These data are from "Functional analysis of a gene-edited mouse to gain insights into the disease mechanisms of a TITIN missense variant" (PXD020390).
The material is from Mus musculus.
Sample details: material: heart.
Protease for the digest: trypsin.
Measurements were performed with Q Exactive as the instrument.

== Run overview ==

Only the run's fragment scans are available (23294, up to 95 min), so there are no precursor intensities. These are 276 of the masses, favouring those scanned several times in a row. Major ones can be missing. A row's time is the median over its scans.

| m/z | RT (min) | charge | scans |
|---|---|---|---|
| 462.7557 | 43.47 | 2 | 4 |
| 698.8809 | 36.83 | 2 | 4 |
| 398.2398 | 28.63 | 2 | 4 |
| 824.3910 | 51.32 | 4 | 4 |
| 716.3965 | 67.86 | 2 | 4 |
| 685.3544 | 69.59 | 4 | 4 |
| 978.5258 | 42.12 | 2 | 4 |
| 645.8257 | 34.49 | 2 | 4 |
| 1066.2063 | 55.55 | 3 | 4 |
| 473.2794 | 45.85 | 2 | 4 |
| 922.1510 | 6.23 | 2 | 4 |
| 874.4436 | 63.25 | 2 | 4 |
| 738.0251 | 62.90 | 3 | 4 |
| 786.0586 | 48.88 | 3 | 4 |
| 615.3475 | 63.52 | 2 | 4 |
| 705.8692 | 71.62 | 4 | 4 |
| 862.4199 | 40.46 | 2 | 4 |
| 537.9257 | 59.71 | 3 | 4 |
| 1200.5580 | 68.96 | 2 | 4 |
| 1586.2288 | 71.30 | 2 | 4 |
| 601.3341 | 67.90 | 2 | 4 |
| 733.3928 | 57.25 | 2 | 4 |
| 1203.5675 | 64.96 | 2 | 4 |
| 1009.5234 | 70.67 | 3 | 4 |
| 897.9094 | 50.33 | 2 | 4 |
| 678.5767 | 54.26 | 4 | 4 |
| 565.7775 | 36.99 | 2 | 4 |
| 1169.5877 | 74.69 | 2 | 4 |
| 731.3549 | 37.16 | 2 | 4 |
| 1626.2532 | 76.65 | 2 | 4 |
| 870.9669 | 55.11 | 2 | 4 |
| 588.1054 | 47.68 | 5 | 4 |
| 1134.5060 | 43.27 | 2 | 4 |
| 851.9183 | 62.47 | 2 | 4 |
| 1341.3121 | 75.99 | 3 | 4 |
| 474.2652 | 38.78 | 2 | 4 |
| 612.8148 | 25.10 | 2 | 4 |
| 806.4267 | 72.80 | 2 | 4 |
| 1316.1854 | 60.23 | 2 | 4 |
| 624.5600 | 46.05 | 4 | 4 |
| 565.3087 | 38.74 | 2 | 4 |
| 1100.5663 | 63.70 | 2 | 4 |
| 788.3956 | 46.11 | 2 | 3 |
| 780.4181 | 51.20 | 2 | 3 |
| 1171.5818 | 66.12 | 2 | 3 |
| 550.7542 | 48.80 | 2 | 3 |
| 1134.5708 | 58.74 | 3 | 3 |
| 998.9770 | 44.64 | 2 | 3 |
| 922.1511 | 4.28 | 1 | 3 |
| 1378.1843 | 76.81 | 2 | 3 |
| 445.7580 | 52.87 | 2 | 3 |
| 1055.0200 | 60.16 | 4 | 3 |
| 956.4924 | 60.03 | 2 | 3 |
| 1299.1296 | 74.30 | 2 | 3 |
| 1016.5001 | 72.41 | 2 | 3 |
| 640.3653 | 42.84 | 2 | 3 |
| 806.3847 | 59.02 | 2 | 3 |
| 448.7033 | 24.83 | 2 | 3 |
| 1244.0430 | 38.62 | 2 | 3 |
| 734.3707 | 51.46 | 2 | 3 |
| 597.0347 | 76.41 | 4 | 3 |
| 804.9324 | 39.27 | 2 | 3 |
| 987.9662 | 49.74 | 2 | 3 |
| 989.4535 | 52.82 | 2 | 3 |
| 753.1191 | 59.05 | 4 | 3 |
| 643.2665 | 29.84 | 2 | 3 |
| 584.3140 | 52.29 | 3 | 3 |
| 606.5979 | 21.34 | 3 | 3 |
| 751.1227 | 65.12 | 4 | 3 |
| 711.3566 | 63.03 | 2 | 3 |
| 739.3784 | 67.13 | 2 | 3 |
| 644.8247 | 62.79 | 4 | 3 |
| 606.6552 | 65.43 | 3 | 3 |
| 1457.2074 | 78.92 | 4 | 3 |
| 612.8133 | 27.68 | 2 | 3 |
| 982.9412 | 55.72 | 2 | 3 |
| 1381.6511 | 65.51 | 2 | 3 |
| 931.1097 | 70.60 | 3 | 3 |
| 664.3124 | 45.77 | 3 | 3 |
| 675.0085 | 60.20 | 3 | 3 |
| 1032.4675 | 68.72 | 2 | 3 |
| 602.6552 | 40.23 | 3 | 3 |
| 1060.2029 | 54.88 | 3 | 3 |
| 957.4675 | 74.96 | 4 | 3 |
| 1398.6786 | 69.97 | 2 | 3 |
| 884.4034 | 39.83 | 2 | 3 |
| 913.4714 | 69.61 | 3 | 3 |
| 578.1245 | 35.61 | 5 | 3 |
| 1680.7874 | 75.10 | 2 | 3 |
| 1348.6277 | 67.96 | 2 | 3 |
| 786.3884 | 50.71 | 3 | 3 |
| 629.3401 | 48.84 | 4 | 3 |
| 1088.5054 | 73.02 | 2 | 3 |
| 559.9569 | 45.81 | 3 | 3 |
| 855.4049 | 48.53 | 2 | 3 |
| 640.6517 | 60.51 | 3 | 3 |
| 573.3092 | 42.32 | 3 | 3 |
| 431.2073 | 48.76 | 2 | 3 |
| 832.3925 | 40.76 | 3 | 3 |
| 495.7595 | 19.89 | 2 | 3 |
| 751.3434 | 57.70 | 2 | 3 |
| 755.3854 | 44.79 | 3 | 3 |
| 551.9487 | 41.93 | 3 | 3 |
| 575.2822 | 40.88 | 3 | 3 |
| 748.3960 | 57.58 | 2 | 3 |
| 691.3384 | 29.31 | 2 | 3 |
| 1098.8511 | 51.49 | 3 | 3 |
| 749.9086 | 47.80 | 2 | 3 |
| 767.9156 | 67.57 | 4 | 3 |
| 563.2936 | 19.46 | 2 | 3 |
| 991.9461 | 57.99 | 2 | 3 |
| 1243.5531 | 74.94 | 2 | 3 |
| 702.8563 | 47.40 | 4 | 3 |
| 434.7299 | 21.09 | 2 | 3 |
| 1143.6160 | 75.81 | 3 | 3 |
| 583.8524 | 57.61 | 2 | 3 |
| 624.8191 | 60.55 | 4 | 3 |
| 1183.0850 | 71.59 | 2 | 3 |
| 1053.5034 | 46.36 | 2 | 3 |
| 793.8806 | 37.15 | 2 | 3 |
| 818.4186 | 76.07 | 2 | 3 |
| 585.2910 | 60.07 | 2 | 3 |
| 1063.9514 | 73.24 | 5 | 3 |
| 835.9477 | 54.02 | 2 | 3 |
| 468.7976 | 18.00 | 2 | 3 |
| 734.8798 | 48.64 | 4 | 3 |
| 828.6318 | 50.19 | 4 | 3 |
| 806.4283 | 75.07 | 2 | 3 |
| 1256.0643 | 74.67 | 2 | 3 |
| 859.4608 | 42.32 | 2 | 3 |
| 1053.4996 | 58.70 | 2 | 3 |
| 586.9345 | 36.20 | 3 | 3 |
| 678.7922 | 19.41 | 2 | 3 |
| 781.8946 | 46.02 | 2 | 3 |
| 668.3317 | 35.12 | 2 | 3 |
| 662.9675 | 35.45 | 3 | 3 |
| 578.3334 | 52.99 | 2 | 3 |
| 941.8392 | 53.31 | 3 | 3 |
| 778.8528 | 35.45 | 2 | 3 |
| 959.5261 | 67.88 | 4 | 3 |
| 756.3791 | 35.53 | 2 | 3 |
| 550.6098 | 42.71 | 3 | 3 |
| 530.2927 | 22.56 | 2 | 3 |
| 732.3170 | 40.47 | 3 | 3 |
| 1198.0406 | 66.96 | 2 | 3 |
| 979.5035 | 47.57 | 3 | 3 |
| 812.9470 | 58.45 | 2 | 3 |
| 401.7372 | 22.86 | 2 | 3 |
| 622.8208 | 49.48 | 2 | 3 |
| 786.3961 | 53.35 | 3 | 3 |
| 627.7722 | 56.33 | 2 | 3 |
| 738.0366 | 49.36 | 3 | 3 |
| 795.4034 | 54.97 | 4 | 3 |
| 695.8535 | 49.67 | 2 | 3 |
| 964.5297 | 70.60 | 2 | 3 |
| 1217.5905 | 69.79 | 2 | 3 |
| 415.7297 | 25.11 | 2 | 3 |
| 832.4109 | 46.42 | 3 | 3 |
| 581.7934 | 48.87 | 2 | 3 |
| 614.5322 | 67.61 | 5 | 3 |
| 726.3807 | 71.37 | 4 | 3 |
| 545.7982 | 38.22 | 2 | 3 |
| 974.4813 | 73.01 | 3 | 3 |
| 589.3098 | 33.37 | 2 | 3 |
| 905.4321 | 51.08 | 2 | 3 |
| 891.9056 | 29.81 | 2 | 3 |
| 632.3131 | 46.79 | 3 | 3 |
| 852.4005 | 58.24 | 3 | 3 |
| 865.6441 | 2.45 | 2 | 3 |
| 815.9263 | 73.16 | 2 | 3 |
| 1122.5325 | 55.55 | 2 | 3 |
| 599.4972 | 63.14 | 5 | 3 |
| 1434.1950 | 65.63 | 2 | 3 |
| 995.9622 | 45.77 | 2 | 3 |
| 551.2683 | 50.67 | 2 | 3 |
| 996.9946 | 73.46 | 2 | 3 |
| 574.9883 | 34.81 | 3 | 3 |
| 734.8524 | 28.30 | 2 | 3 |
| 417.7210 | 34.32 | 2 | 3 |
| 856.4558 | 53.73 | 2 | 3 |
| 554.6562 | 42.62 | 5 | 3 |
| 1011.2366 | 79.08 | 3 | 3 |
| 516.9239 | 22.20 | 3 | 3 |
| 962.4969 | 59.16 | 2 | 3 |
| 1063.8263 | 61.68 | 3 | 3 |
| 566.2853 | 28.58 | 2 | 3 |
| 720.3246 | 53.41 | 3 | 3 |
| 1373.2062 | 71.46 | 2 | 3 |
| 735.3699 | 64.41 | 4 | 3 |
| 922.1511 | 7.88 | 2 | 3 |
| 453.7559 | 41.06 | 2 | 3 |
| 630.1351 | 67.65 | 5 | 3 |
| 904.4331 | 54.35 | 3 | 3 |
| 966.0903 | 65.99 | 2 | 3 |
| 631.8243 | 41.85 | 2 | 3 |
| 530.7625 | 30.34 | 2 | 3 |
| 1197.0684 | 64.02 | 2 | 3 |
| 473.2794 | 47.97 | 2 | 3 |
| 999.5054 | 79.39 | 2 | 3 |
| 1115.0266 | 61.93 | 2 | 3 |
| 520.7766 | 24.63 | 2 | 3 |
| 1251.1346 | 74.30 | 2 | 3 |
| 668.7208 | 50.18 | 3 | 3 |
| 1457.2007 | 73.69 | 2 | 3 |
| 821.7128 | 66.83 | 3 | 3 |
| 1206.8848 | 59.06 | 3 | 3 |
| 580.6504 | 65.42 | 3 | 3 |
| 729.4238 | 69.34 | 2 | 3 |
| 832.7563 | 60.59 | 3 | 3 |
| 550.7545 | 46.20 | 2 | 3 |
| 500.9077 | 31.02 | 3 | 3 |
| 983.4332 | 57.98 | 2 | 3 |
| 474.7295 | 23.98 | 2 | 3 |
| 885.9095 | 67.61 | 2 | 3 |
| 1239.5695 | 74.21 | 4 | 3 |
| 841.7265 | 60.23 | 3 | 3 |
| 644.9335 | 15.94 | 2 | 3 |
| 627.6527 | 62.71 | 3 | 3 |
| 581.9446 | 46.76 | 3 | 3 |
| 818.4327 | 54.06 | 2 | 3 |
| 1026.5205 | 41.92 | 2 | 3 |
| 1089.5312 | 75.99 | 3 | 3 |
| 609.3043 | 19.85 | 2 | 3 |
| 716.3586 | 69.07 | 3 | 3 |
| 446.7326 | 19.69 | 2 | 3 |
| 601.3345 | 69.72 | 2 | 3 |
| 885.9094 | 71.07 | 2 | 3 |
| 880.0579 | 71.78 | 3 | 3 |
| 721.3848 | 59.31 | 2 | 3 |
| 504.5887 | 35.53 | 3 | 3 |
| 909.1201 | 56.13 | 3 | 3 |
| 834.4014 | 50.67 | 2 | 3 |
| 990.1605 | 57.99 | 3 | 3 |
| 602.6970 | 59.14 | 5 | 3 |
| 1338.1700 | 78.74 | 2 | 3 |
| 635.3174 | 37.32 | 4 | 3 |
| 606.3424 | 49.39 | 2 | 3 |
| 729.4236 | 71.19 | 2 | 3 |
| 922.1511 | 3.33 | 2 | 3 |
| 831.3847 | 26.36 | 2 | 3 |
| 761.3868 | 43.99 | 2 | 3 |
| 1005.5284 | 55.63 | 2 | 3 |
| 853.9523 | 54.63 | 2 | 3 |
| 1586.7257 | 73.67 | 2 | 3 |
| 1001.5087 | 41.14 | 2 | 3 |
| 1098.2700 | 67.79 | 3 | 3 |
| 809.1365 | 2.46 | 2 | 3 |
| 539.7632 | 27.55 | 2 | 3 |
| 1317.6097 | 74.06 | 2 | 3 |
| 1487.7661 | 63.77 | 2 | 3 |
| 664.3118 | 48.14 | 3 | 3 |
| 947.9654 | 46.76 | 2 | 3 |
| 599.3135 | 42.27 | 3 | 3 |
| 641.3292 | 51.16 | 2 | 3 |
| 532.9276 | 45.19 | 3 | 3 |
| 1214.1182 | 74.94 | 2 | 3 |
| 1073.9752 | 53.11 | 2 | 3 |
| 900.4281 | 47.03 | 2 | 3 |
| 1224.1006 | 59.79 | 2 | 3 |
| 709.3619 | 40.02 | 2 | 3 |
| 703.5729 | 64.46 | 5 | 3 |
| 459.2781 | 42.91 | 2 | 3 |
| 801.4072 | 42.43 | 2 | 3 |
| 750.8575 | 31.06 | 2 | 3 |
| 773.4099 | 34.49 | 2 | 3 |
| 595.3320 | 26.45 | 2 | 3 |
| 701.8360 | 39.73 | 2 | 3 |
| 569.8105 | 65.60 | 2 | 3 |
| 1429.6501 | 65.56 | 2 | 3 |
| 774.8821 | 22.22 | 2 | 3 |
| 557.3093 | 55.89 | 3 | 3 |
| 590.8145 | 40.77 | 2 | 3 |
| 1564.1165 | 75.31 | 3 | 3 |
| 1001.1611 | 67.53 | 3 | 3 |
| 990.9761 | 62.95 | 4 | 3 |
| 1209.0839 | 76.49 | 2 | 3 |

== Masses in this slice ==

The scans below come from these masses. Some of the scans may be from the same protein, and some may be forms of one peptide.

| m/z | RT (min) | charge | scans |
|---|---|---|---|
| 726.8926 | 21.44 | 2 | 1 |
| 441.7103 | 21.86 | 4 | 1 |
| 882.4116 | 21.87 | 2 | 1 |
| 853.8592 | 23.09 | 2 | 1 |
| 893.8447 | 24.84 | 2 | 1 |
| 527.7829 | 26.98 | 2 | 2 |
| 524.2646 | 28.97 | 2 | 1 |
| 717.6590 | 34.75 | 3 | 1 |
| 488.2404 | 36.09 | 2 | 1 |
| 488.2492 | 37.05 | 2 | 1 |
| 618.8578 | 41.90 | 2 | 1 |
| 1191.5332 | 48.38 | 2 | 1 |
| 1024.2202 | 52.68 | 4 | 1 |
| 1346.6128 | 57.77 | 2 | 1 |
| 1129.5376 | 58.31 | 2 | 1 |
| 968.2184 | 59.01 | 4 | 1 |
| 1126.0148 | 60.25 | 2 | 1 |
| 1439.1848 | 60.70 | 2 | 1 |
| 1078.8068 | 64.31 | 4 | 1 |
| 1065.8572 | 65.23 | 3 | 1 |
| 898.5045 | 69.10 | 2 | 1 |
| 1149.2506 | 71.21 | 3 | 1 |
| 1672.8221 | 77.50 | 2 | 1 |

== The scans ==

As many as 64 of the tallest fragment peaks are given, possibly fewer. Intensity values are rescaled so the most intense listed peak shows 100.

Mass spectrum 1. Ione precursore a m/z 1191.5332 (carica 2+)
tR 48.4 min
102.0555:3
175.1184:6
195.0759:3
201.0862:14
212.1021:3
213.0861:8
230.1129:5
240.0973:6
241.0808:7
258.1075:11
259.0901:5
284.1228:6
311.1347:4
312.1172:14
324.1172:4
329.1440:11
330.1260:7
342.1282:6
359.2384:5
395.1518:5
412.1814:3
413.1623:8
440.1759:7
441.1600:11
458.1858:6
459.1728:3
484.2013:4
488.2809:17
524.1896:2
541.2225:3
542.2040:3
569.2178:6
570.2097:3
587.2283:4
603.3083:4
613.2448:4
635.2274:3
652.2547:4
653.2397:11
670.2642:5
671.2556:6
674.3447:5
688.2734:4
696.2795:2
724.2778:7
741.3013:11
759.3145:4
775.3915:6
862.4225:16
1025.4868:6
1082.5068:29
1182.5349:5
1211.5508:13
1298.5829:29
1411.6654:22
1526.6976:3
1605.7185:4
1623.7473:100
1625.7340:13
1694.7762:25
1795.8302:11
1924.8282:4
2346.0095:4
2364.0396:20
Ion assignments: 175.12 is y1 +R, 359.24 is y3 +LA, 488.28 is y4 +E, 603.31 is y5 +D, 674.34 is y6 +A, 775.39 is y7 +T, 862.42 is y8 +S, 1025.49 is y9 +Y, 1082.51 is y10 +G, 1211.55 is y11 +E, 1298.58 is y12 +S, 1411.67 is y13 +L, 1526.70 is y14 +D, 1623.75 is y15 +P, 1694.78 is y16 +A, 1795.83 is y17 +T, 258.11 is b2 +QE, 329.14 is b3 +A, 458.19 is b4 +E, 587.23 is b5 +E, 688.27 is b6 +T, 759.31 is b7 +A, 240.10 is b2-H2O, 241.08 is b2-NH3, 311.13 is b3-H2O, 312.12 is b3-NH3, 440.18 is b4-H2O, 441.16 is b4-NH3, 569.22 is b5-H2O, 670.26 is b6-H2O, 671.26 is b6-NH3, 741.30 is b7-H2O, 230.11 is a2, 201.09 is internal EA, 213.09 is internal PD, 259.09 is internal EE, 284.12 is internal APD, 330.13 is internal EAE, 459.17 is internal EAEE, 102.06 is imm. E
Best hit: QEAEETAPDLSEGYSTADELAR
Confidence: 0.99

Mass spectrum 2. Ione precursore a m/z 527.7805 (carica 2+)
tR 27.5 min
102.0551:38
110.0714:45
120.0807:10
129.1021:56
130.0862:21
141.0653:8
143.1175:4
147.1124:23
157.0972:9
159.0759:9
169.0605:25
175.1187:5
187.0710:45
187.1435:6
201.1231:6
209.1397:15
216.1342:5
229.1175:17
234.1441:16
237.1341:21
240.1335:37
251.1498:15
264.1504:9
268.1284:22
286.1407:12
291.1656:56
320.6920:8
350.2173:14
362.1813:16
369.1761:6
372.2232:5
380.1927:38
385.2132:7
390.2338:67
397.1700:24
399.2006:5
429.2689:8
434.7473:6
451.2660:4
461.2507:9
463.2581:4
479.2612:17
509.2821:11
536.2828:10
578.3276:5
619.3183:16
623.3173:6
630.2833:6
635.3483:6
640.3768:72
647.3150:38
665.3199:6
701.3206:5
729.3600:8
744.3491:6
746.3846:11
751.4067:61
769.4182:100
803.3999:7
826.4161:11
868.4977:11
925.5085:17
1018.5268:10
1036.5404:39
Ion assignments: 147.11 is y1 +K, 234.14 is y2 +S, 291.17 is y3 +G, 390.23 is y4 +V, 264.15 is y5++ +H, 640.38 is y6 +L, 320.69 is y6++, 769.42 is y7 +E, 385.21 is y7++, 434.75 is y8++ +V, 925.51 is y9 +G, 463.26 is y9++, 187.07 is b2 +EG, 286.14 is b3 +V, 665.32 is b6 +ELH, 129.10 is y1-H2O, 130.09 is y1-NH3, 216.13 is y2-H2O, 372.22 is y4-H2O, 509.28 is y5-H2O, 751.41 is y7-H2O, 169.06 is b2-H2O, 268.13 is b3-H2O, 397.17 is b4-H2O, 647.32 is b6-H2O, 746.38 is b7-H2O, 803.40 is b8-H2O, 102.06 is a1, 159.08 is a2, 157.10 is internal GV, 201.12 is internal VE-CO, 209.14 is internal HV-CO, 229.12 is internal VE, 237.13 is internal HV, 251.15 is internal LH, 350.22 is internal LHV, 362.18 is internal ELH-H2O, 380.19 is internal ELH, 479.26 is internal VELH, 110.07 is imm. H
Best hit: EGVELHVGSK
Confidence: 0.99

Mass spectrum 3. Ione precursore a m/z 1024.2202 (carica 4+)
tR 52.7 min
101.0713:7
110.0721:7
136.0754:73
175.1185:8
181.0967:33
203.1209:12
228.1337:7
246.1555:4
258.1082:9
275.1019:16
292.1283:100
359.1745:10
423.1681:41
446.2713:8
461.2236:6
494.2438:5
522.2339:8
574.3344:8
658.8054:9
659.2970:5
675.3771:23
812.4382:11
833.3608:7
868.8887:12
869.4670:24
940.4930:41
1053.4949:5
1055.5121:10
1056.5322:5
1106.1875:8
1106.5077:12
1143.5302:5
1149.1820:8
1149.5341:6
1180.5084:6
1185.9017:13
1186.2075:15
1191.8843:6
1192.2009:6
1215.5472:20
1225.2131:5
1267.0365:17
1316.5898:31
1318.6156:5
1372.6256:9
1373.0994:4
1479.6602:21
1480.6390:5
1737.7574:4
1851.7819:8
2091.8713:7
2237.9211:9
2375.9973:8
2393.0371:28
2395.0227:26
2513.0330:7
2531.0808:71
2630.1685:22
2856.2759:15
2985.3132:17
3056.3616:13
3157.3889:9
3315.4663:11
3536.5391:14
Ion assignments: 175.12 is y1 +R, 246.16 is y2 +A, 446.27 is y4 +SI, 574.33 is y5 +Q, 675.38 is y6 +T, 812.44 is y7 +H, 869.47 is y8 +G, 940.49 is y9 +A, 1055.51 is y10 +D, 1215.55 is y11 +C[Carbamidomethyl], 1316.59 is y12 +T, 658.81 is y12++, 1479.66 is y13 +Y, 833.36 is y15++ +GE, 868.89 is y16++ +A, 1851.78 is y17 +D, 2237.92 is y20 +EQE, 2531.08 is y23 +HGV, 2630.17 is y24 +V, 2856.28 is y26 +LL, 2985.31 is y27 +E, 3056.36 is y28 +A, 3157.39 is y29 +T, 3315.47 is y31 +GT, 292.13 is b2 +YQ, 423.17 is b3 +M, 522.23 is b4 +V, 2091.87 is y19-NH3, 2376.00 is y22-H2O, 2513.03 is y23-H2O, 275.10 is b2-NH3, 494.24 is a4, 228.13 is internal VQ, 258.11 is internal QE, 359.17 is internal QMV, 101.07 is imm. Q, 110.07 is imm. H, 136.08 is imm. Y
Best hit: YQMVQEGTTAELLVHGVEQEDAGEYTC[Carbamidomethyl]DAGHTQSIAR
Confidence: 0.99

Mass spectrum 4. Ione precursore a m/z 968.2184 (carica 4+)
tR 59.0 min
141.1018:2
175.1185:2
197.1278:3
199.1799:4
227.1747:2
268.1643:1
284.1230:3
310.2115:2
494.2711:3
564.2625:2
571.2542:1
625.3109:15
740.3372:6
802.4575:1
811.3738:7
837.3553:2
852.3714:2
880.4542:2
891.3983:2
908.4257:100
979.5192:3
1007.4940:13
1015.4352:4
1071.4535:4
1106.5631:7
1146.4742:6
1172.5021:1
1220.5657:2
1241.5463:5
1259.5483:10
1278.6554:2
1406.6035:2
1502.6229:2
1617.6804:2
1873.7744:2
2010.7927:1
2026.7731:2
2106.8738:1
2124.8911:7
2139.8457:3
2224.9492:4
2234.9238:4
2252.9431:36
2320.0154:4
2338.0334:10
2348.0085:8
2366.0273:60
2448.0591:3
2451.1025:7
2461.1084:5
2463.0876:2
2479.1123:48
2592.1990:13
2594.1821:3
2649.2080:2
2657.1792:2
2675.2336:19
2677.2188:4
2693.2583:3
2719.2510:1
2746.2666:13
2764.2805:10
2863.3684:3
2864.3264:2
Ion assignments: 175.12 is y1 +R, 494.27 is y4 +GVY, 625.31 is y5 +M, 740.34 is y6 +D, 811.37 is y7 +A, 908.43 is y8 +P, 1007.49 is y9 +V, 1106.56 is y10 +V, 1278.66 is y12 +TA, 227.17 is b2 +LL, 852.37 is b7, 1015.44 is b8 +Y, 1146.47 is b9 +M, 1259.55 is b10 +I, 1617.68 is b13 +NED, 1873.77 is b15 +QQ, 2124.89 is b18 +GGH, 2252.94 is b19 +Q, 2366.03 is b20 +L, 2479.11 is b21 +I, 2592.20 is b22 +I, 2693.26 is b23 +T, 2764.28 is b24 +A, 2863.37 is b25 +V, 891.40 is y8-NH3, 1241.55 is b10-H2O, 2106.87 is b18-H2O, 2234.92 is b19-H2O, 2348.01 is b20-H2O, 2461.11 is b21-H2O, 2675.23 is b23-H2O, 2746.27 is b24-H2O, 199.18 is a2, 2224.95 is a19, 2338.03 is a20, 2451.10 is a21, 197.13 is internal VP, 268.16 is internal VPA, 284.12 is internal PAD, 571.25 is internal PADMGV
Best hit: LLEEDDHYMINEDQQGGHQLIITAVVPADMGVYR
Confidence: 0.99
Probably mixed in: LMATLFSTYASADTGDSGK [z=2] - 564.26 is y6, 837.36 is y9, 1071.45 is y11, 1172.50 is y12, 1406.60 is y14

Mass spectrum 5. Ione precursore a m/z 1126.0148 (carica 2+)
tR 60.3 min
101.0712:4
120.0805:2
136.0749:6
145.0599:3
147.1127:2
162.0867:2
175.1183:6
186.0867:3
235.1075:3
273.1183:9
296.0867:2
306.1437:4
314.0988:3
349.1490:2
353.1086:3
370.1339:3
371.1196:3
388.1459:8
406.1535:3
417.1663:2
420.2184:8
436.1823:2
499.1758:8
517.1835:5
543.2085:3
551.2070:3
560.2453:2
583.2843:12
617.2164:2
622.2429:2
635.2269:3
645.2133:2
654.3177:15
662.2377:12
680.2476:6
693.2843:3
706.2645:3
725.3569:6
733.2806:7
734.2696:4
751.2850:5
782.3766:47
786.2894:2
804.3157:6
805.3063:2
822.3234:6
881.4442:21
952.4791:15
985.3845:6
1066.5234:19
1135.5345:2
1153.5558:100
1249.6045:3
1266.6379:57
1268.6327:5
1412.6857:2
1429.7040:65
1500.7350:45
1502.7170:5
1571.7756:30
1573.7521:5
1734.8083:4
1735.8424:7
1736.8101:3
Ion assignments: 175.12 is y1 +R, 420.22 is y4 +SSA, 583.28 is y5 +Y, 654.32 is y6 +A, 725.36 is y7 +A, 782.38 is y8 +G, 881.44 is y9 +V, 952.48 is y10 +A, 1066.52 is y11 +N, 1153.56 is y12 +S, 1266.64 is y13 +I, 1429.70 is y14 +Y, 1500.74 is y15 +A, 1571.78 is y16 +A, 517.18 is b5, 680.25 is b6 +Y, 751.29 is b7 +A, 822.32 is b8 +A, 985.38 is b9 +Y, 1135.53 is y12-H2O, 1249.60 is y13-NH3, 1412.69 is y14-NH3, 314.10 is b3-H2O, 371.12 is b4-H2O, 499.18 is b5-H2O, 662.24 is b6-H2O, 733.28 is b7-H2O, 804.32 is b8-H2O, 145.06 is internal SG, 186.09 is internal GQ, 235.11 is internal YA, 273.12 is internal SGQ, 306.14 is internal YAA, 349.15 is internal GQY, 388.15 is internal DSGQ, 436.18 is internal SGQY, 101.07 is imm. Q, 136.07 is imm. Y
Best hit: EDSGQYAAYISNAVGAAYSSAR
Confidence: 0.99

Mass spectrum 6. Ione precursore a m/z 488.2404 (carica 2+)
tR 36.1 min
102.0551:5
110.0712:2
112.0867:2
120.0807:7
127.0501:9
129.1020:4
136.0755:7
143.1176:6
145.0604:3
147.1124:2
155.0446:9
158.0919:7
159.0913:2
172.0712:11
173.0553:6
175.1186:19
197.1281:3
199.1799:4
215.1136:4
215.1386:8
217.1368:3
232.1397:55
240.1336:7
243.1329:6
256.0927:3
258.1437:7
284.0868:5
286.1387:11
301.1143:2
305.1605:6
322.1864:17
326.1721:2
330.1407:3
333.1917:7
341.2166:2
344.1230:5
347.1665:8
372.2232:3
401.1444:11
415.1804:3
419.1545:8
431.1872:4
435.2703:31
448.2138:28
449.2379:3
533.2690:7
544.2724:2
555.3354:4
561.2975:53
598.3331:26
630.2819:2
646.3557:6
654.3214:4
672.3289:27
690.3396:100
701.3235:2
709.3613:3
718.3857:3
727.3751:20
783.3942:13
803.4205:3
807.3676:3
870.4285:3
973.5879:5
Ion assignments: 175.12 is y1 +R, 232.14 is y2 +G, 347.17 is y3 +D, 448.21 is y4 +T, 561.30 is y5 +L, 690.34 is y6 +E, 803.42 is y7 +I, 173.06 is b2 +DG, 286.14 is b3 +I, 415.18 is b4 +E, 158.09 is y1-NH3, 215.11 is y2-NH3, 330.14 is y3-NH3, 431.19 is y4-NH3, 544.27 is y5-NH3, 672.33 is y6-H2O, 155.04 is b2-H2O, 145.06 is a2, 258.14 is a3, 197.13 is internal LT-H2O, 215.14 is internal LT, 243.13 is internal IE, 102.06 is imm. E, 112.09 is imm. R-NH3
Best hit: DGIELTDGR
Confidence: 0.99

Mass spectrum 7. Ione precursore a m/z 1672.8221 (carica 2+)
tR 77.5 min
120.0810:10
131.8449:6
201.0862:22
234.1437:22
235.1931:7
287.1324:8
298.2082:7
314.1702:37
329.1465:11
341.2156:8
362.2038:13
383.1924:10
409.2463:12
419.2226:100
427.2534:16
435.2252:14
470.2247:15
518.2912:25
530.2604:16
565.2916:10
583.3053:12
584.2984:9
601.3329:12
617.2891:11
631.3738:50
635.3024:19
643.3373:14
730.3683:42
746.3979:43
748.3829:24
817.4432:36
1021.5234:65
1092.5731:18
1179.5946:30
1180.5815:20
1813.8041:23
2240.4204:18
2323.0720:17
Ion assignments: 234.14 is y2 +SK, 362.20 is y3 +Q, 419.22 is y4 +G, 518.29 is y5 +V, 631.37 is y6 +L, 746.40 is y7 +D, 817.44 is y8 +A, 1021.52 is y10 +GF, 1092.57 is y11 +A, 1179.59 is y12 +S, 201.09 is b2 +EA, 314.17 is b3 +L, 427.25 is b4 +I, 748.38 is b7 +SSF, 409.25 is b4-H2O, 583.31 is b6-H2O, 730.37 is b7-H2O, 287.13 is internal QGT, 435.23 is internal ISSF, 120.08 is imm. F
Best hit: EALISSFLQGTSQAVSAQMSESAGFADLVGQSK
Confidence: 0.90

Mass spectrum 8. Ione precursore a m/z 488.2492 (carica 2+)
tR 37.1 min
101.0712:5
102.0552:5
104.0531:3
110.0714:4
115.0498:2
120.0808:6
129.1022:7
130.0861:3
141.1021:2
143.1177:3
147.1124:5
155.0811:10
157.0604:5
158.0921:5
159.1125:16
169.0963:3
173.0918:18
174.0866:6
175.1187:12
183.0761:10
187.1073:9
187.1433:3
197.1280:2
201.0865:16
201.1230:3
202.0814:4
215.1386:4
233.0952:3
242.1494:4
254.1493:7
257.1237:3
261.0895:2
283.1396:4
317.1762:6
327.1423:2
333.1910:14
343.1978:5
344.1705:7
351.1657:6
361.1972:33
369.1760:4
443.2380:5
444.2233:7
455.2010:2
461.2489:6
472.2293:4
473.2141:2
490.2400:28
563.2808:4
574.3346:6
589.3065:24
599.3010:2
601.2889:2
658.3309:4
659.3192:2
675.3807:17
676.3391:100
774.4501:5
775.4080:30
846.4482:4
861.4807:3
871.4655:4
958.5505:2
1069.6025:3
Ion assignments: 175.12 is y1 +R, 361.20 is y2 +W, 490.24 is y3 +E, 589.31 is y4 +V, 676.34 is y5 +S, 775.41 is y6 +V, 846.45 is y7 +A, 201.09 is b2 +EA, 158.09 is y1-NH3, 344.17 is y2-NH3, 472.23 is y3-H2O, 473.21 is y3-NH3, 658.33 is y5-H2O, 659.32 is y5-NH3, 183.08 is b2-H2O, 369.18 is b4-H2O, 102.06 is a1, 173.09 is a2, 159.11 is internal VS-CO, 169.10 is internal VS-H2O, 187.11 is internal VS
Best hit: EAVSVEWR
Confidence: 0.99
Probably mixed in: NSVTLQWK [z=2] - 147.11 is y1, 202.08 is b2, 333.19 is y2, 461.25 is y3, 574.33 is y4, 675.38 is y5, 774.45 is y6, 861.48 is y7

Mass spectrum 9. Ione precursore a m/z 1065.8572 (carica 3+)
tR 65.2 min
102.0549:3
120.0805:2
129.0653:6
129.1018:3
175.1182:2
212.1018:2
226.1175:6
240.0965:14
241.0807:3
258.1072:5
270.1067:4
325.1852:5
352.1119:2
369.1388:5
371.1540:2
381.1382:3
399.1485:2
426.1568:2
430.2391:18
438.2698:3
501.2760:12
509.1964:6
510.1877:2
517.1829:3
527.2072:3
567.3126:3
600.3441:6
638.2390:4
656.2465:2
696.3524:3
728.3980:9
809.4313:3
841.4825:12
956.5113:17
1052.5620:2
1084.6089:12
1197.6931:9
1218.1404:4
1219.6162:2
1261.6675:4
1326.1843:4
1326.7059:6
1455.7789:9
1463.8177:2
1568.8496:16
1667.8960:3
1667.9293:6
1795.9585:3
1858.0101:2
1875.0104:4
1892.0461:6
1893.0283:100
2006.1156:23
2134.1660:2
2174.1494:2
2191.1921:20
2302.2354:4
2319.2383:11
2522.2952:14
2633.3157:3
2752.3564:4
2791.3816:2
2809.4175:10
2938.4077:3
Ion assignments: 175.12 is y1 +R, 430.24 is y4 +PGT, 501.28 is y5 +A, 600.34 is y6 +V, 728.40 is y7 +Q, 841.48 is y8 +L, 956.51 is y9 +D, 1084.61 is y10 +K, 1197.69 is y11 +L, 1455.78 is y13 +EE, 1568.85 is y14 +L, 1667.93 is y15 +V, 1795.96 is y16 +Q, 1893.03 is y17 +P, 2006.12 is y18 +L, 2134.17 is y19 +Q, 2191.19 is y20 +G, 1218.14 is y22++ +DE, 2522.30 is y23 +S, 1261.67 is y23++, 1326.18 is y24++ +E, 2752.36 is y25 +T, 2809.42 is y26 +G, 2938.41 is y27 +E, 258.11 is b2 +EQ, 1875.01 is y17-H2O, 2174.15 is y20-NH3, 2302.24 is y21-H2O, 2633.32 is y24-H2O, 2791.38 is y26-H2O, 240.10 is b2-H2O, 241.08 is b2-NH3, 369.14 is b3-H2O, 426.16 is b4-H2O, 527.21 is b5-H2O, 656.25 is b6-H2O, 102.05 is a1, 226.12 is internal PQ, 325.19 is internal PQV, 438.27 is internal LPQV, 567.31 is internal PQVLE, 696.35 is internal PQVLEE
Best hit: EQEGTESDEGQLPQVLEELKDLQVAPGTR
Confidence: 0.99

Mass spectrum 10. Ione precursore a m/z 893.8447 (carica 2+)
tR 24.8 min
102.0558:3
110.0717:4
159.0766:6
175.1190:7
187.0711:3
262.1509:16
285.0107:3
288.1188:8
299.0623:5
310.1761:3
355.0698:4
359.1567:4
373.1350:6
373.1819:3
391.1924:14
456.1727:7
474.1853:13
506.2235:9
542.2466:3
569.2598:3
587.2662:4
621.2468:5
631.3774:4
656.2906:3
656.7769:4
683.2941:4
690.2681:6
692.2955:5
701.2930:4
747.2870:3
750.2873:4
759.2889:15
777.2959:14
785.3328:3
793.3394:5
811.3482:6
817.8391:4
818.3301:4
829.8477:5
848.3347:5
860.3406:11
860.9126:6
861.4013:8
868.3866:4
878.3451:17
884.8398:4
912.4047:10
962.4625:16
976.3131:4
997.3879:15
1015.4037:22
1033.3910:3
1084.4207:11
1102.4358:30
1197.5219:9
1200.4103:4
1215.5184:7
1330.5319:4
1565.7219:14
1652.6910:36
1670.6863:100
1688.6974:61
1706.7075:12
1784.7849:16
Ion assignments: 175.12 is y1 +R, 262.15 is y2 +S, 391.19 is y3 +E, 506.22 is y4 +D, 621.25 is y5 +D, 976.31 is y8 +TSS[Phospho], 1200.41 is y10 +SH, 750.29 is y13++ +ADL, 159.08 is b2 +TG, 288.12 is b3 +E, 359.16 is b4 +A, 474.19 is b5 +D, 587.27 is b6 +L, 811.35 is b8 +SH, 912.40 is b9 +T, 373.18 is y3-H2O, 690.27 is y6-H3PO4, 777.30 is y7-H3PO4, 878.35 is y8-H3PO4, 1015.40 is y9-H3PO4, 1102.44 is y10-H3PO4, 1215.52 is y11-H3PO4, 1330.53 is y12-H3PO4, 701.29 is y13-H3PO4++, 456.17 is b5-H2O, 569.26 is b6-H2O, 656.29 is b7-H2O, 793.34 is b8-H2O, 884.84 is precursor-H2O++, 373.14 is internal GEAD, 102.06 is imm. E, 110.07 is imm. H
Best hit: TGEADLSHTSS[Phospho]DDESR
Confidence: 0.90
Other contenders: TGEADLSHTS[Phospho]SDDESR (prob. 0.10)
These differ only in where the modification sits.

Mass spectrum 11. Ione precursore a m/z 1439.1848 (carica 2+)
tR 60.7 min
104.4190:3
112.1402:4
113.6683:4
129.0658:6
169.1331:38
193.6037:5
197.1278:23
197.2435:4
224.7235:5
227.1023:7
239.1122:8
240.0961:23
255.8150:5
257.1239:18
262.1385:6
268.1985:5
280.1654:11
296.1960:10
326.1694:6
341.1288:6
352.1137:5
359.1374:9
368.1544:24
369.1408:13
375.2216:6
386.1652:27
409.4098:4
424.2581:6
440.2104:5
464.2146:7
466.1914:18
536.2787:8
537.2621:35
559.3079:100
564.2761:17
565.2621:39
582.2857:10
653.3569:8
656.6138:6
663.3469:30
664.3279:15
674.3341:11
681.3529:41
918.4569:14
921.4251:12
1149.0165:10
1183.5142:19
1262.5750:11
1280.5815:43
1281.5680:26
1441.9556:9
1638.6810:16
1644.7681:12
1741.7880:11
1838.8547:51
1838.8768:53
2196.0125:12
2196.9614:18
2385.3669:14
Ion assignments: 262.14 is y2 +DK, 375.22 is y3 +L, 559.31 is y5 +PS, 674.33 is y6 +D, 918.46 is y8 +LM, 1644.77 is y16, 1838.88 is y18 +PP, 257.12 is b2 +QQ, 386.17 is b3 +E, 582.29 is b5 +PV, 681.35 is b6 +V, 239.11 is b2-H2O, 240.10 is b2-NH3, 368.15 is b3-H2O, 369.14 is b3-NH3, 466.19 is b4-NH3, 564.28 is b5-H2O, 565.26 is b5-NH3, 663.35 is b6-H2O, 664.33 is b6-NH3, 653.36 is a6, 169.13 is internal PV-CO, 197.13 is internal PV, 227.10 is internal EP, 296.20 is internal PVV, 326.17 is internal EPV, 341.13 is internal PTC[Carbamidomethyl]-H2O, 359.14 is internal PTC[Carbamidomethyl], 464.21 is internal PPPGD
Best hit: QQEPVVPTC[Carbamidomethyl]PPPGDLSAADLMDPSLDK
Confidence: 0.90

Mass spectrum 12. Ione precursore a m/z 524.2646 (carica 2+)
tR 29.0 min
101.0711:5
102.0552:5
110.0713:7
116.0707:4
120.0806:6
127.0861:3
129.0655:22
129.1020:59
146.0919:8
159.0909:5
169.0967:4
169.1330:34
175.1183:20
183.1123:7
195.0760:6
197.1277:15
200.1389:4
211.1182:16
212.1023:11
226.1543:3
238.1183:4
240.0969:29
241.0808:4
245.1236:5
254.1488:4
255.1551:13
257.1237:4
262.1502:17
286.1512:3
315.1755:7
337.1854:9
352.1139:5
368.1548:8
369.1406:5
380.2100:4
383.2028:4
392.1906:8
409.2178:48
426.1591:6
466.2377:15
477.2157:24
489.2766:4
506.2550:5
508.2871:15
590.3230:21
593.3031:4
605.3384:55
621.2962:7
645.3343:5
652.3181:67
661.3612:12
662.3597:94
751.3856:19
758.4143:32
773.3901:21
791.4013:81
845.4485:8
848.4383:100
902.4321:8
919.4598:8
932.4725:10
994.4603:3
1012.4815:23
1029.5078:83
Ion assignments: 175.12 is y1 +R, 262.15 is y2 +S, 409.22 is y3 +F, 508.29 is y4 +V, 605.34 is y5 +P, 662.36 is y6 +G, 791.40 is y7 +E, 919.46 is y8 +Q, 257.12 is b2 +QQ, 245.12 is y2-NH3, 392.19 is y3-NH3, 645.33 is y6-NH3, 773.39 is y7-H2O, 902.43 is y8-NH3, 240.10 is b2-NH3, 368.15 is b3-H2O, 369.14 is b3-NH3, 426.16 is b4-NH3, 621.30 is b6-H2O, 101.07 is a1, 254.15 is internal GPV, 102.06 is imm. E, 120.08 is imm. F
Best hit: QQEGPVFSR
Confidence: 0.99
Probably mixed in: LSSPATLNSR [z=2] - 489.28 is y4, 590.32 is y5, 661.36 is y6, 758.41 is y7, 845.45 is y8, 932.47 is y9

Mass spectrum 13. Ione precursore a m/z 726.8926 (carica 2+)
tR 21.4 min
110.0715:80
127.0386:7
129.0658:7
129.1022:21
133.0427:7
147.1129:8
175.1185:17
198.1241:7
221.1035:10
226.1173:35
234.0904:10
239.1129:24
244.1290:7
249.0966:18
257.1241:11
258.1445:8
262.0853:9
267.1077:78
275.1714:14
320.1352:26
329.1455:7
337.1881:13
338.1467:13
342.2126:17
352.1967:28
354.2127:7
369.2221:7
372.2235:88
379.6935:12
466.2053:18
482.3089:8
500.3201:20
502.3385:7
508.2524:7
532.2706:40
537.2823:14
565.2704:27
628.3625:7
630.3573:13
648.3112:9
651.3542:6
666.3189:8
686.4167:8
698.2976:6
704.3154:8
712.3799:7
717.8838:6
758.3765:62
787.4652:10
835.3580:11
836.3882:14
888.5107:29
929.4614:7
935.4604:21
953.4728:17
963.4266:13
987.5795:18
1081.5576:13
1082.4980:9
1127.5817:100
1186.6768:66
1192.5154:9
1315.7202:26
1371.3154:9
Ion assignments: 147.11 is y1 +K, 275.17 is y2 +Q, 372.22 is y3 +P, 500.32 is y4 +K, 686.42 is y6 +SV, 787.47 is y7 +T, 888.51 is y8 +T, 987.58 is y9 +V, 1186.68 is y11 +AQ, 1315.72 is y12 +E, 267.11 is b2 +HE, 338.15 is b3 +A, 466.21 is b4 +Q, 565.27 is b5 +V, 666.32 is b6 +T, 953.47 is b9 +TSV, 1081.56 is b10 +K, 129.10 is y1-H2O, 258.14 is y2-NH3, 354.21 is y3-H2O, 482.31 is y4-H2O, 249.10 is b2-H2O, 320.14 is b3-H2O, 648.31 is b6-H2O, 836.39 is b8-H2O, 935.46 is b9-H2O, 239.11 is a2, 717.88 is precursor-H2O++, 198.12 is internal PQ-CO, 226.12 is internal PQ, 329.15 is internal EAQ, 110.07 is imm. H
Best hit: HEAQVTTSVKPQK
Confidence: 0.99

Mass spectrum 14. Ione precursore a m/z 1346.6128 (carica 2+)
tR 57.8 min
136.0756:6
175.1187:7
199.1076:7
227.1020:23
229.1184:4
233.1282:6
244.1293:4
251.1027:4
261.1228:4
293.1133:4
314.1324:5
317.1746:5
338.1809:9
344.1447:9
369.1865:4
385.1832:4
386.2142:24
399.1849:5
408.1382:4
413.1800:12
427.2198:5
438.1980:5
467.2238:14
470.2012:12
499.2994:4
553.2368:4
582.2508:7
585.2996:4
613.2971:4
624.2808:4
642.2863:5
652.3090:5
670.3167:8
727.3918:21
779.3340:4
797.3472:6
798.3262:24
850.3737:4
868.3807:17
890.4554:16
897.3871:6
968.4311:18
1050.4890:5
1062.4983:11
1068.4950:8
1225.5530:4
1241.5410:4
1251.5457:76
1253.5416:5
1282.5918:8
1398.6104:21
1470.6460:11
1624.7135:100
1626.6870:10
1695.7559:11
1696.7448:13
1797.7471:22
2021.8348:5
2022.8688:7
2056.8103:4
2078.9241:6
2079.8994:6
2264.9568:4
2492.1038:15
Ion assignments: 175.12 is y1 +R, 338.18 is y2 +Y, 467.22 is y3 +E, 582.25 is y4 +D, 798.33 is y6 +SE, 897.39 is y7 +V, 968.43 is y8 +A, 1251.55 is y11 +PGE, 1398.61 is y12 +F, 1624.71 is y14 +PE, 1695.76 is y15 +A, 2022.87 is y18 +PTE, 2079.90 is y19 +G, 2492.10 is y22 +PEW, 427.22 is b4, 613.30 is b5 +W, 670.32 is b6 +G, 1068.50 is b10, 652.31 is b6-H2O, 1050.49 is b10-H2O, 585.30 is a5, 199.11 is internal PT, 227.10 is internal PE, 293.11 is internal EY, 314.13 is internal SPE, 399.18 is internal PTEA, 408.14 is internal DEY, 413.18 is internal PEW, 470.20 is internal PEWG, 136.08 is imm. Y, 1696.74 is y15 M+1
Best hit: LSPEWGPTEAPEFPGEAVSEDEYR
Confidence: 0.99
Probably mixed in: VEDYEPYPDDGMGYGDYPMLPNR [z=2] - 229.12 is b2, 344.14 is b3, 386.21 is y3, 499.30 is y4, 727.39 is y6, 890.46 is y7, 1062.50 is y9, 1282.59 is y11, 1470.65 is y13, 1797.75 is y16

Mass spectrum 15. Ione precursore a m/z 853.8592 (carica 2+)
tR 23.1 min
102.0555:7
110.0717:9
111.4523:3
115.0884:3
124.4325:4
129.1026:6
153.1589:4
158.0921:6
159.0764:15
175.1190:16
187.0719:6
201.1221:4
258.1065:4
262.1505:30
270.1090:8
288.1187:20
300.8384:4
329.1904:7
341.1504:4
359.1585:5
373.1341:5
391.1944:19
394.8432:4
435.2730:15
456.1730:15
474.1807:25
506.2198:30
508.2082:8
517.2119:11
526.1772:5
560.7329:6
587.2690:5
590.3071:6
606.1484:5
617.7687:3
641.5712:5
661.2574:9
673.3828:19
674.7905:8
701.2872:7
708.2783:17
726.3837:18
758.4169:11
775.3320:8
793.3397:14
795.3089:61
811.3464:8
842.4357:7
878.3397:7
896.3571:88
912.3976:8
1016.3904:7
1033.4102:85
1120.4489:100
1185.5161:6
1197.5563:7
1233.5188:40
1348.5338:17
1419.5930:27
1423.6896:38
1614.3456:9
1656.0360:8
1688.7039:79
Compared with scan 10, this peptide measures about 79.97 Da lighter. Shared peaks include scan 10's b5, b6, b8, b9, y1, y2, y3 and y4. Moved by the same mass: that scan's y8 to 896.36, y10 to 1120.45.
Ion assignments: 175.12 is y1 +R, 262.15 is y2 +S, 391.19 is y3 +E, 506.22 is y4 +D, 708.28 is y6 +SD, 795.31 is y7 +S, 896.36 is y8 +T, 1033.41 is y9 +H, 517.21 is y9++, 1120.45 is y10 +S, 560.73 is y10++, 1233.52 is y11 +L, 674.79 is y12++ +D, 1419.59 is y13 +A, 159.08 is b2 +TG, 288.12 is b3 +E, 359.16 is b4 +A, 474.18 is b5 +D, 587.27 is b6 +L, 811.35 is b8 +SH, 912.40 is b9 +T, 158.09 is y1-NH3, 878.34 is y8-H2O, 1016.39 is y9-NH3, 508.21 is y9-H2O++, 701.29 is y13-H2O++, 270.11 is b3-H2O, 341.15 is b4-H2O, 456.17 is b5-H2O, 793.34 is b8-H2O, 187.07 is internal GE, 201.12 is internal LS, 258.11 is internal GEA, 373.13 is internal GEAD, 102.06 is imm. E, 110.07 is imm. H
Best hit: TGEADLSHTSSDDESR
Confidence: 0.99

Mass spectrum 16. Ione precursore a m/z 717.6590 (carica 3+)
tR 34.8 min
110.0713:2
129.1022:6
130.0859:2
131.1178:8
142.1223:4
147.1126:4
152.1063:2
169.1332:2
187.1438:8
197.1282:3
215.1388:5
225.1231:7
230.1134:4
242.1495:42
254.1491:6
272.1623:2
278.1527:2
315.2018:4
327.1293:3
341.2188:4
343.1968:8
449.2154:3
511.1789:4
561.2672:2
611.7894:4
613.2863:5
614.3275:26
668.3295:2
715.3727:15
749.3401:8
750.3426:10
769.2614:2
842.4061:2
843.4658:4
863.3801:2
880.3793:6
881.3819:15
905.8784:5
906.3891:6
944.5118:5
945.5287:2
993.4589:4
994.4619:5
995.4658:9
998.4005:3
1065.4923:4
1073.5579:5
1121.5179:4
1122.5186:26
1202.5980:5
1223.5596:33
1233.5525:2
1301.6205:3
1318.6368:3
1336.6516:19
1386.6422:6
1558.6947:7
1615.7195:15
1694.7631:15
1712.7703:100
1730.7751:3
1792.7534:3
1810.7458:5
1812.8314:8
Ion assignments: 614.33 is y6, 715.37 is y7 +T, 843.47 is y8 +K, 944.51 is y9 +T, 1073.56 is y10 +E, 1202.60 is y11 +E, 1810.75 is y17, 905.88 is y17++, 242.15 is b2 +LQ, 341.22 is b3 +V, 1792.75 is b17, 1386.64 is y13-H3PO4, 1558.69 is y15-H3PO4, 1615.72 is y16-H3PO4, 1712.77 is y17-H3PO4, 225.12 is b2-NH3, 169.13 is internal VP-CO, 197.13 is internal VP, 254.15 is internal VPG, 327.13 is internal PGGD
Best hit: LQVPGGDS[Phospho]DEETKTPSASPR
Confidence: 0.95

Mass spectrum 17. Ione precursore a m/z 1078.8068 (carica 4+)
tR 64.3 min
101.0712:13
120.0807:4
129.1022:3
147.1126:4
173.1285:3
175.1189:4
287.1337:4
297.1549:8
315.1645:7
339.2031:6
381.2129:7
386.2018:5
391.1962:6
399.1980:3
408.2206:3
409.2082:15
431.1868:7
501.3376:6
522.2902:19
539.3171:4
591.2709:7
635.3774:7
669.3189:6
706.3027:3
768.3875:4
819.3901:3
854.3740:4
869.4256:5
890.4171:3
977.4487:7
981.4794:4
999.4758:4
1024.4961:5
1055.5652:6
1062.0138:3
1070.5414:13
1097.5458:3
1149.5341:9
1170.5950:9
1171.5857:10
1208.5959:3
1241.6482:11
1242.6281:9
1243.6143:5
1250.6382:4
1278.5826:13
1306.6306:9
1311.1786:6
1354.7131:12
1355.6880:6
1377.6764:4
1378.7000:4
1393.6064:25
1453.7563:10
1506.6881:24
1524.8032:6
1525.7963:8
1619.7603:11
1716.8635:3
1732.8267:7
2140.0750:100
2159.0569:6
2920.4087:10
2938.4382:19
Ion assignments: 147.11 is y1 +K, 501.34 is y4 +LQL, 1055.57 is y9, 1170.60 is y10 +D, 1354.71 is y12 +LA, 1453.76 is y13 +V, 1524.80 is y14 +A, 1311.18 is y24++, 315.16 is b3 +VSQ, 386.20 is b4 +A, 129.10 is y1-H2O, 297.15 is b3-H2O, 1171.59 is b22-H2O++, 101.07 is imm. Q, 1525.80 is y14 M+1
Best hit: VSQAGATDVQWHLQGLPLQSNEVTEVAVLADGC[Carbamidomethyl]THVLQLK
Confidence: 0.90

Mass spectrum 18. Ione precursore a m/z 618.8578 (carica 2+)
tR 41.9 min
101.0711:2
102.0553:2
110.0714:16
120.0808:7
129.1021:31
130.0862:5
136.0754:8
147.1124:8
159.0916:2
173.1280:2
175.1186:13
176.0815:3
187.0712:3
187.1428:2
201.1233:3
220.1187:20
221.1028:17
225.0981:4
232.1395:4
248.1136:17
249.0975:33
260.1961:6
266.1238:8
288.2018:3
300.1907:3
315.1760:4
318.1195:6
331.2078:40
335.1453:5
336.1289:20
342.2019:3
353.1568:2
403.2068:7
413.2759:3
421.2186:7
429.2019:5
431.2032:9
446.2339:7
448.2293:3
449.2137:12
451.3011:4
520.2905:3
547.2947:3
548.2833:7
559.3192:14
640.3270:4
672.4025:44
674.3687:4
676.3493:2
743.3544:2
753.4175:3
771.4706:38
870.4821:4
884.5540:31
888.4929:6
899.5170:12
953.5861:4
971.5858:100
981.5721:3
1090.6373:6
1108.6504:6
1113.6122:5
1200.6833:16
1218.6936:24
Ion assignments: 175.12 is y1 +R, 232.14 is y2 +G, 331.21 is y3 +V, 446.23 is y4 +D, 559.32 is y5 +L, 672.40 is y6 +L, 771.47 is y7 +V, 884.55 is y8 +L, 971.59 is y9 +S, 1108.65 is y10 +H, 266.12 is b2 +QH, 353.16 is b3 +S, 1090.64 is y10-H2O, 248.11 is b2-H2O, 249.10 is b2-NH3, 335.15 is b3-H2O, 336.13 is b3-NH3, 448.23 is b4-H2O, 449.21 is b4-NH3, 547.29 is b5-H2O, 548.28 is b5-NH3, 888.49 is b8-H2O, 101.07 is a1, 173.13 is internal SL-CO, 201.12 is internal SL, 225.10 is internal HS, 300.19 is internal SLV, 342.20 is internal LLD, 413.28 is internal SLVL, 110.07 is imm. H
Best hit: QHSLVLLDVGR
Confidence: 0.99

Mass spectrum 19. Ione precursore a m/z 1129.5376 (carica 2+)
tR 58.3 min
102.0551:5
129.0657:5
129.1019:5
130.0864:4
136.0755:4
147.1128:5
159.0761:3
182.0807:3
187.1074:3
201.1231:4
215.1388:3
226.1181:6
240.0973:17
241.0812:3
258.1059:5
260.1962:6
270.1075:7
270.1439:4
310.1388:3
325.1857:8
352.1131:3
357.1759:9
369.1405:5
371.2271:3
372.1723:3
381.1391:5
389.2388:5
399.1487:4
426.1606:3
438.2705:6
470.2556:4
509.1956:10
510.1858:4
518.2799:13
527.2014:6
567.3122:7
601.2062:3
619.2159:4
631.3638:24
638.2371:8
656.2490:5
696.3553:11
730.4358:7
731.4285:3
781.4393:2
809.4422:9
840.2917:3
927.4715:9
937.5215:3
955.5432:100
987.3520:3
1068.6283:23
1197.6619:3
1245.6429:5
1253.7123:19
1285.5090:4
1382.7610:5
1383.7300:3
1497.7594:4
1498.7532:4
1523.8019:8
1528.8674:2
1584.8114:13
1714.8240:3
Against scan 9, the neutral mass is about 937.49 Da lighter. Shared peaks include scan 9's b2. Moved by the same mass: scan 9's y11 to 260.20 (y2 here), y13 to 518.28 (y4 here), y14 to 631.36 (y5 here), y15 to 730.44 (y6 here), y17 to 955.54 (y8 here).
Ion assignments: 147.11 is y1 +K, 260.20 is y2 +L, 389.24 is y3 +E, 518.28 is y4 +E, 631.36 is y5 +L, 730.44 is y6 +V, 955.54 is y8 +PQ, 1068.63 is y9 +L, 1253.71 is y11 +GQ, 1382.76 is y12 +E, 1497.76 is y13 +D, 1584.81 is y14 +S, 258.11 is b2 +EQ, 129.10 is y1-H2O, 130.09 is y1-NH3, 371.23 is y3-H2O, 937.52 is y8-H2O, 927.47 is y17-H2O++, 240.10 is b2-H2O, 241.08 is b2-NH3, 369.14 is b3-H2O, 426.16 is b4-H2O, 527.20 is b5-H2O, 656.25 is b6-H2O, 987.35 is b9-H2O, 1285.51 is b12-H2O, 102.06 is a1, 159.08 is internal GT, 226.12 is internal PQ, 325.19 is internal PQV, 438.27 is internal LPQV, 567.31 is internal PQVLE, 696.36 is internal PQVLEE, 1498.75 is y13 M+1
Best hit: EQEGTESDEGQLPQVLEELK
Confidence: 0.99

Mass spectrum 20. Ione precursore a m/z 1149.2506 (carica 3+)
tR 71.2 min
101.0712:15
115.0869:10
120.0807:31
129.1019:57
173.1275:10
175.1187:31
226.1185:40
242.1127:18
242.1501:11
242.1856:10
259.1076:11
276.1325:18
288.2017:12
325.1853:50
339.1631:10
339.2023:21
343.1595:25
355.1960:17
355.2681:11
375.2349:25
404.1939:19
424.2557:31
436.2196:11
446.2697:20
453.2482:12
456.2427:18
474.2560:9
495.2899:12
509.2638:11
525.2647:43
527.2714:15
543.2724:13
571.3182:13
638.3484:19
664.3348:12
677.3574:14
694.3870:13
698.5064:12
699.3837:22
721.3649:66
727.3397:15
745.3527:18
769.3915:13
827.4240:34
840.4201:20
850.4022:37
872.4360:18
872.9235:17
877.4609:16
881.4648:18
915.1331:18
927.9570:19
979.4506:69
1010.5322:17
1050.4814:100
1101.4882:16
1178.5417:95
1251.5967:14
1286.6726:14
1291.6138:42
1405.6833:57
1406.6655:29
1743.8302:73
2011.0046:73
Ion assignments: 175.12 is y1 +R, 288.20 is y2 +L, 375.23 is y3 +S, 446.27 is y4 +A, 664.33 is y6 +SM, 721.36 is y7 +G, 850.40 is y8 +E, 979.45 is y9 +E, 1050.48 is y10 +A, 1178.54 is y11 +Q, 1291.61 is y12 +L, 1405.68 is y13 +N, 872.44 is y16++ +PLQ, 474.26 is b5, 927.96 is y17-NH3++, 242.11 is b3-H2O, 343.16 is b4-H2O, 456.24 is b5-H2O, 543.27 is b6-H2O, 226.12 is internal PQ, 242.15 is internal LQ, 276.13 is internal FQ, 325.19 is internal PQV, 339.20 is internal QPL, 404.19 is internal FQQ, 424.26 is internal PQVV, 571.32 is internal PQVVF, 694.39 is internal PLQNLQ, 699.38 is internal PQVVFQ, 101.07 is imm. Q, 120.08 is imm. F
Best hit: TSATLSIMAPQVVFQQPLQNLQAEEGSMASLR
Confidence: 0.90

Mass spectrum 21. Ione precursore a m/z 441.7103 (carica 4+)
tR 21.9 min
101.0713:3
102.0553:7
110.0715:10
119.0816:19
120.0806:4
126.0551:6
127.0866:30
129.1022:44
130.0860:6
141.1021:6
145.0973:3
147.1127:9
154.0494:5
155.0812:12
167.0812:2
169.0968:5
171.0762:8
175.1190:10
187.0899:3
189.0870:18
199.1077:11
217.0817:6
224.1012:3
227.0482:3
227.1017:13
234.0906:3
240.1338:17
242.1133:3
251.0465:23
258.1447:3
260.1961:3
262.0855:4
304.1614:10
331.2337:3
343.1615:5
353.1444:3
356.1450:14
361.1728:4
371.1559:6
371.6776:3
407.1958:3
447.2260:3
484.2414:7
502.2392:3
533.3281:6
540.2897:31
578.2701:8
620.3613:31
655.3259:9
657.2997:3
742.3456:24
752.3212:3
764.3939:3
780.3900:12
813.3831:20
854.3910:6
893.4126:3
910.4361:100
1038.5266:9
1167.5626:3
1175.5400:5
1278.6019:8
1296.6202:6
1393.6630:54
Ion assignments: 175.12 is y1 +R, 304.16 is y2 +E, 540.29 is y4 +VH, 742.35 is y6 +SD, 371.68 is y6++, 813.38 is y7 +A, 407.20 is y7++, 910.44 is y8 +P, 1038.53 is y9 +K, 1296.62 is y11 +EE, 1393.66 is y12 +P, 155.08 is b2 +GP, 242.11 is b3 +S, 371.16 is b4 +E, 854.39 is b8, 893.41 is y8-NH3, 1278.60 is y11-H2O, 224.10 is b3-H2O, 353.14 is b4-H2O, 127.09 is a2, 343.16 is a4, 141.10 is internal PA-CO, 169.10 is internal PA, 189.09 is internal SE-CO, 199.11 is internal EP-CO, 217.08 is internal SE, 227.10 is internal EP, 240.13 is internal EK-H2O, 258.14 is internal EK, 356.15 is internal EPE, 484.24 is internal PEEK, 102.06 is imm. E, 110.07 is imm. H
Best hit: GPSEPEEKPASDVHER
Confidence: 0.99

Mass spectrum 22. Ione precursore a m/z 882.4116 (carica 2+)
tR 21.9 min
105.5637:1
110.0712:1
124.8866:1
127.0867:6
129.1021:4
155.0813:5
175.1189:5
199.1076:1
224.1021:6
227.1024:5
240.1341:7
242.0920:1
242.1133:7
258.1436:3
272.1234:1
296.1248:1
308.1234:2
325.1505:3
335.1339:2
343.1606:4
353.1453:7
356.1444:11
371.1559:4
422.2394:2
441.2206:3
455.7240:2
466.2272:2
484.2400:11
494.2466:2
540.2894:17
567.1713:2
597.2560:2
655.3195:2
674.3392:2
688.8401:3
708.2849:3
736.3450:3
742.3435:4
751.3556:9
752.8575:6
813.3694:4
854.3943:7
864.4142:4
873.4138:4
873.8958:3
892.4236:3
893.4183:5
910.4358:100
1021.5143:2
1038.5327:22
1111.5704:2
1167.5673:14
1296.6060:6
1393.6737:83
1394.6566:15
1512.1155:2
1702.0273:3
The same neutral mass as scan 21, in a different charge state and at about the same time. The peaks in common include scan 21's b8, y1, y4, y6, y8, y9, y11 and y12.
Ion assignments: 175.12 is y1 +R, 441.22 is y3 +HE, 540.29 is y4 +V, 655.32 is y5 +D, 742.34 is y6 +S, 910.44 is y8 +PA, 455.72 is y8++, 1038.53 is y9 +K, 1167.57 is y10 +E, 1296.61 is y11 +E, 1393.67 is y12 +P, 155.08 is b2 +GP, 242.11 is b3 +S, 371.16 is b4 +E, 597.26 is b6 +PE, 854.39 is b8 +EK, 892.42 is y8-H2O, 893.42 is y8-NH3, 1021.51 is y9-NH3, 752.86 is y13-H2O++, 224.10 is b3-H2O, 353.15 is b4-H2O, 708.28 is b7-H2O, 127.09 is a2, 343.16 is a4, 873.41 is precursor-H2O++, 873.90 is precursor-NH3++, 199.11 is internal EP-CO, 227.10 is internal EP, 240.13 is internal EK-H2O, 258.14 is internal EK, 356.14 is internal EPE, 484.24 is internal PEEK, 110.07 is imm. H
Best hit: GPSEPEEKPASDVHER
Confidence: 0.99

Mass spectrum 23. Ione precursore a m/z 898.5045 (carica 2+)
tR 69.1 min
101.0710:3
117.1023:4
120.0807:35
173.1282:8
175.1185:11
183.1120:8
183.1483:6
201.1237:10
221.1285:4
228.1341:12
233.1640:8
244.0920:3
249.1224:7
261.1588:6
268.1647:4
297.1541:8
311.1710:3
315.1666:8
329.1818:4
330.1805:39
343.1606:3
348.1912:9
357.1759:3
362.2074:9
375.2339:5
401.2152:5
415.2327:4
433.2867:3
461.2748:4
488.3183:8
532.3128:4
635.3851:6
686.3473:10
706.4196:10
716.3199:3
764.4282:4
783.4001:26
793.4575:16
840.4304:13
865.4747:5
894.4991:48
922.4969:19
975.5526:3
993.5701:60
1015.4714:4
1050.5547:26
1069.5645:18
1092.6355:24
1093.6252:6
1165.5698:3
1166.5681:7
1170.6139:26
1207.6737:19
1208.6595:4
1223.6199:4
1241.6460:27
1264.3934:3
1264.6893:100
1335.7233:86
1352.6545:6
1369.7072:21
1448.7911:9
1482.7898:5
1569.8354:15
Ion assignments: 175.12 is y1 +R, 375.23 is y3 +TV, 488.32 is y4 +L, 635.39 is y5 +F, 706.42 is y6 +A, 793.46 is y7 +S, 894.50 is y8 +T, 993.57 is y9 +V, 1092.64 is y10 +V, 1207.67 is y11 +D, 1264.69 is y12 +G, 1335.72 is y13 +A, 1448.79 is y14 +L, 201.12 is b2 +VT, 348.19 is b3 +F, 461.27 is b4 +L, 532.31 is b5 +A, 975.55 is y9-H2O, 183.11 is b2-H2O, 330.18 is b3-H2O, 686.35 is b7-H2O, 173.13 is a2, 221.13 is internal TF-CO, 233.16 is internal FL-CO, 244.09 is internal AGD, 249.12 is internal TF, 261.16 is internal FL, 343.16 is internal AGDV, 357.18 is internal LAGD, 362.21 is internal TFL, 120.08 is imm. F
Best hit: VTFLAGDVVTSAFLTVR
Confidence: 0.99

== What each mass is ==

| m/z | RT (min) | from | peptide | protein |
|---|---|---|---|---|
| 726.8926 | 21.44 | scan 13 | HEAQVTTSVKPQK | Obscn |
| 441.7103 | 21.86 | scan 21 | GPSEPEEKPASDVHER | Obscn |
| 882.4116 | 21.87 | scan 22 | GPSEPEEKPASDVHER | Obscn |
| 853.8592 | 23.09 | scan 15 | TGEADLSHTSSDDESR | Obscn |
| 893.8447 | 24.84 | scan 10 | TGEADLSHTSS[Phospho]DDESR (site uncertain) | Obscn |
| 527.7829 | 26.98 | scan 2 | EGVELHVGSK | Obscn |
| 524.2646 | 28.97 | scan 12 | QQEGPVFSR | Obscn |
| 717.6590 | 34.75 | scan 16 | LQVPGGDS[Phospho]DEETKTPSASPR | Obscn |
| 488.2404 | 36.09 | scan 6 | DGIELTDGR | Obscn |
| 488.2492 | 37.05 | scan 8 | EAVSVEWR | Obscn |
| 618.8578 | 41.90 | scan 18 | QHSLVLLDVGR | Obscn |
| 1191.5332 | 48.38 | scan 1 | QEAEETAPDLSEGYSTADELAR | Obscn |
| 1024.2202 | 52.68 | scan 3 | YQMVQEGTTAELLVHGVEQEDAGEYTC[Carbamidomethyl]DAGHTQSIAR | Obscn |
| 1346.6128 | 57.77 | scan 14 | LSPEWGPTEAPEFPGEAVSEDEYR | Obscn |
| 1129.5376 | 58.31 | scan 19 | EQEGTESDEGQLPQVLEELK | Obscn |
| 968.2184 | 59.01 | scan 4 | LLEEDDHYMINEDQQGGHQLIITAVVPADMGVYR | Obscn |
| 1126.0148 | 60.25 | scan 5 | EDSGQYAAYISNAVGAAYSSAR | Obscn |
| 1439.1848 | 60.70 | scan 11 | QQEPVVPTC[Carbamidomethyl]PPPGDLSAADLMDPSLDK | Obscn |
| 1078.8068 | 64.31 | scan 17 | VSQAGATDVQWHLQGLPLQSNEVTEVAVLADGC[Carbamidomethyl]THVLQLK | Obscn |
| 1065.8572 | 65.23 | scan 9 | EQEGTESDEGQLPQVLEELKDLQVAPGTR | Obscn |
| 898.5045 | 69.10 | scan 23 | VTFLAGDVVTSAFLTVR | Obscn |
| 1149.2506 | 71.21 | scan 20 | TSATLSIMAPQVVFQQPLQNLQAEEGSMASLR | Obscn |
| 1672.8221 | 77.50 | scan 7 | EALISSFLQGTSQAVSAQMSESAGFADLVGQSK | Obscn |

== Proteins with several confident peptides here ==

- Scans 1, 2, 3, 4, 5, 6, 7, 8, 9, 10, 11, 12, 13, 14, 15, 16, 17, 18, 19, 20, 21, 22 and 23: 21 peptides of Obscurin (Obscn, A2AAJ9). These scans cover residues 4824-4855, 4950-4957, 4969-5005, 5050-5059, 5127-5166, 5358-5374, 5722-5759, 5784-5823, 5843-5851, 5883-5891, 6116-6149, 6197-6225, 6275-6296, 6301-6316, 6380-6390, 6429-6461, 6505-6524 and 6617-6640 of its 8886 residues.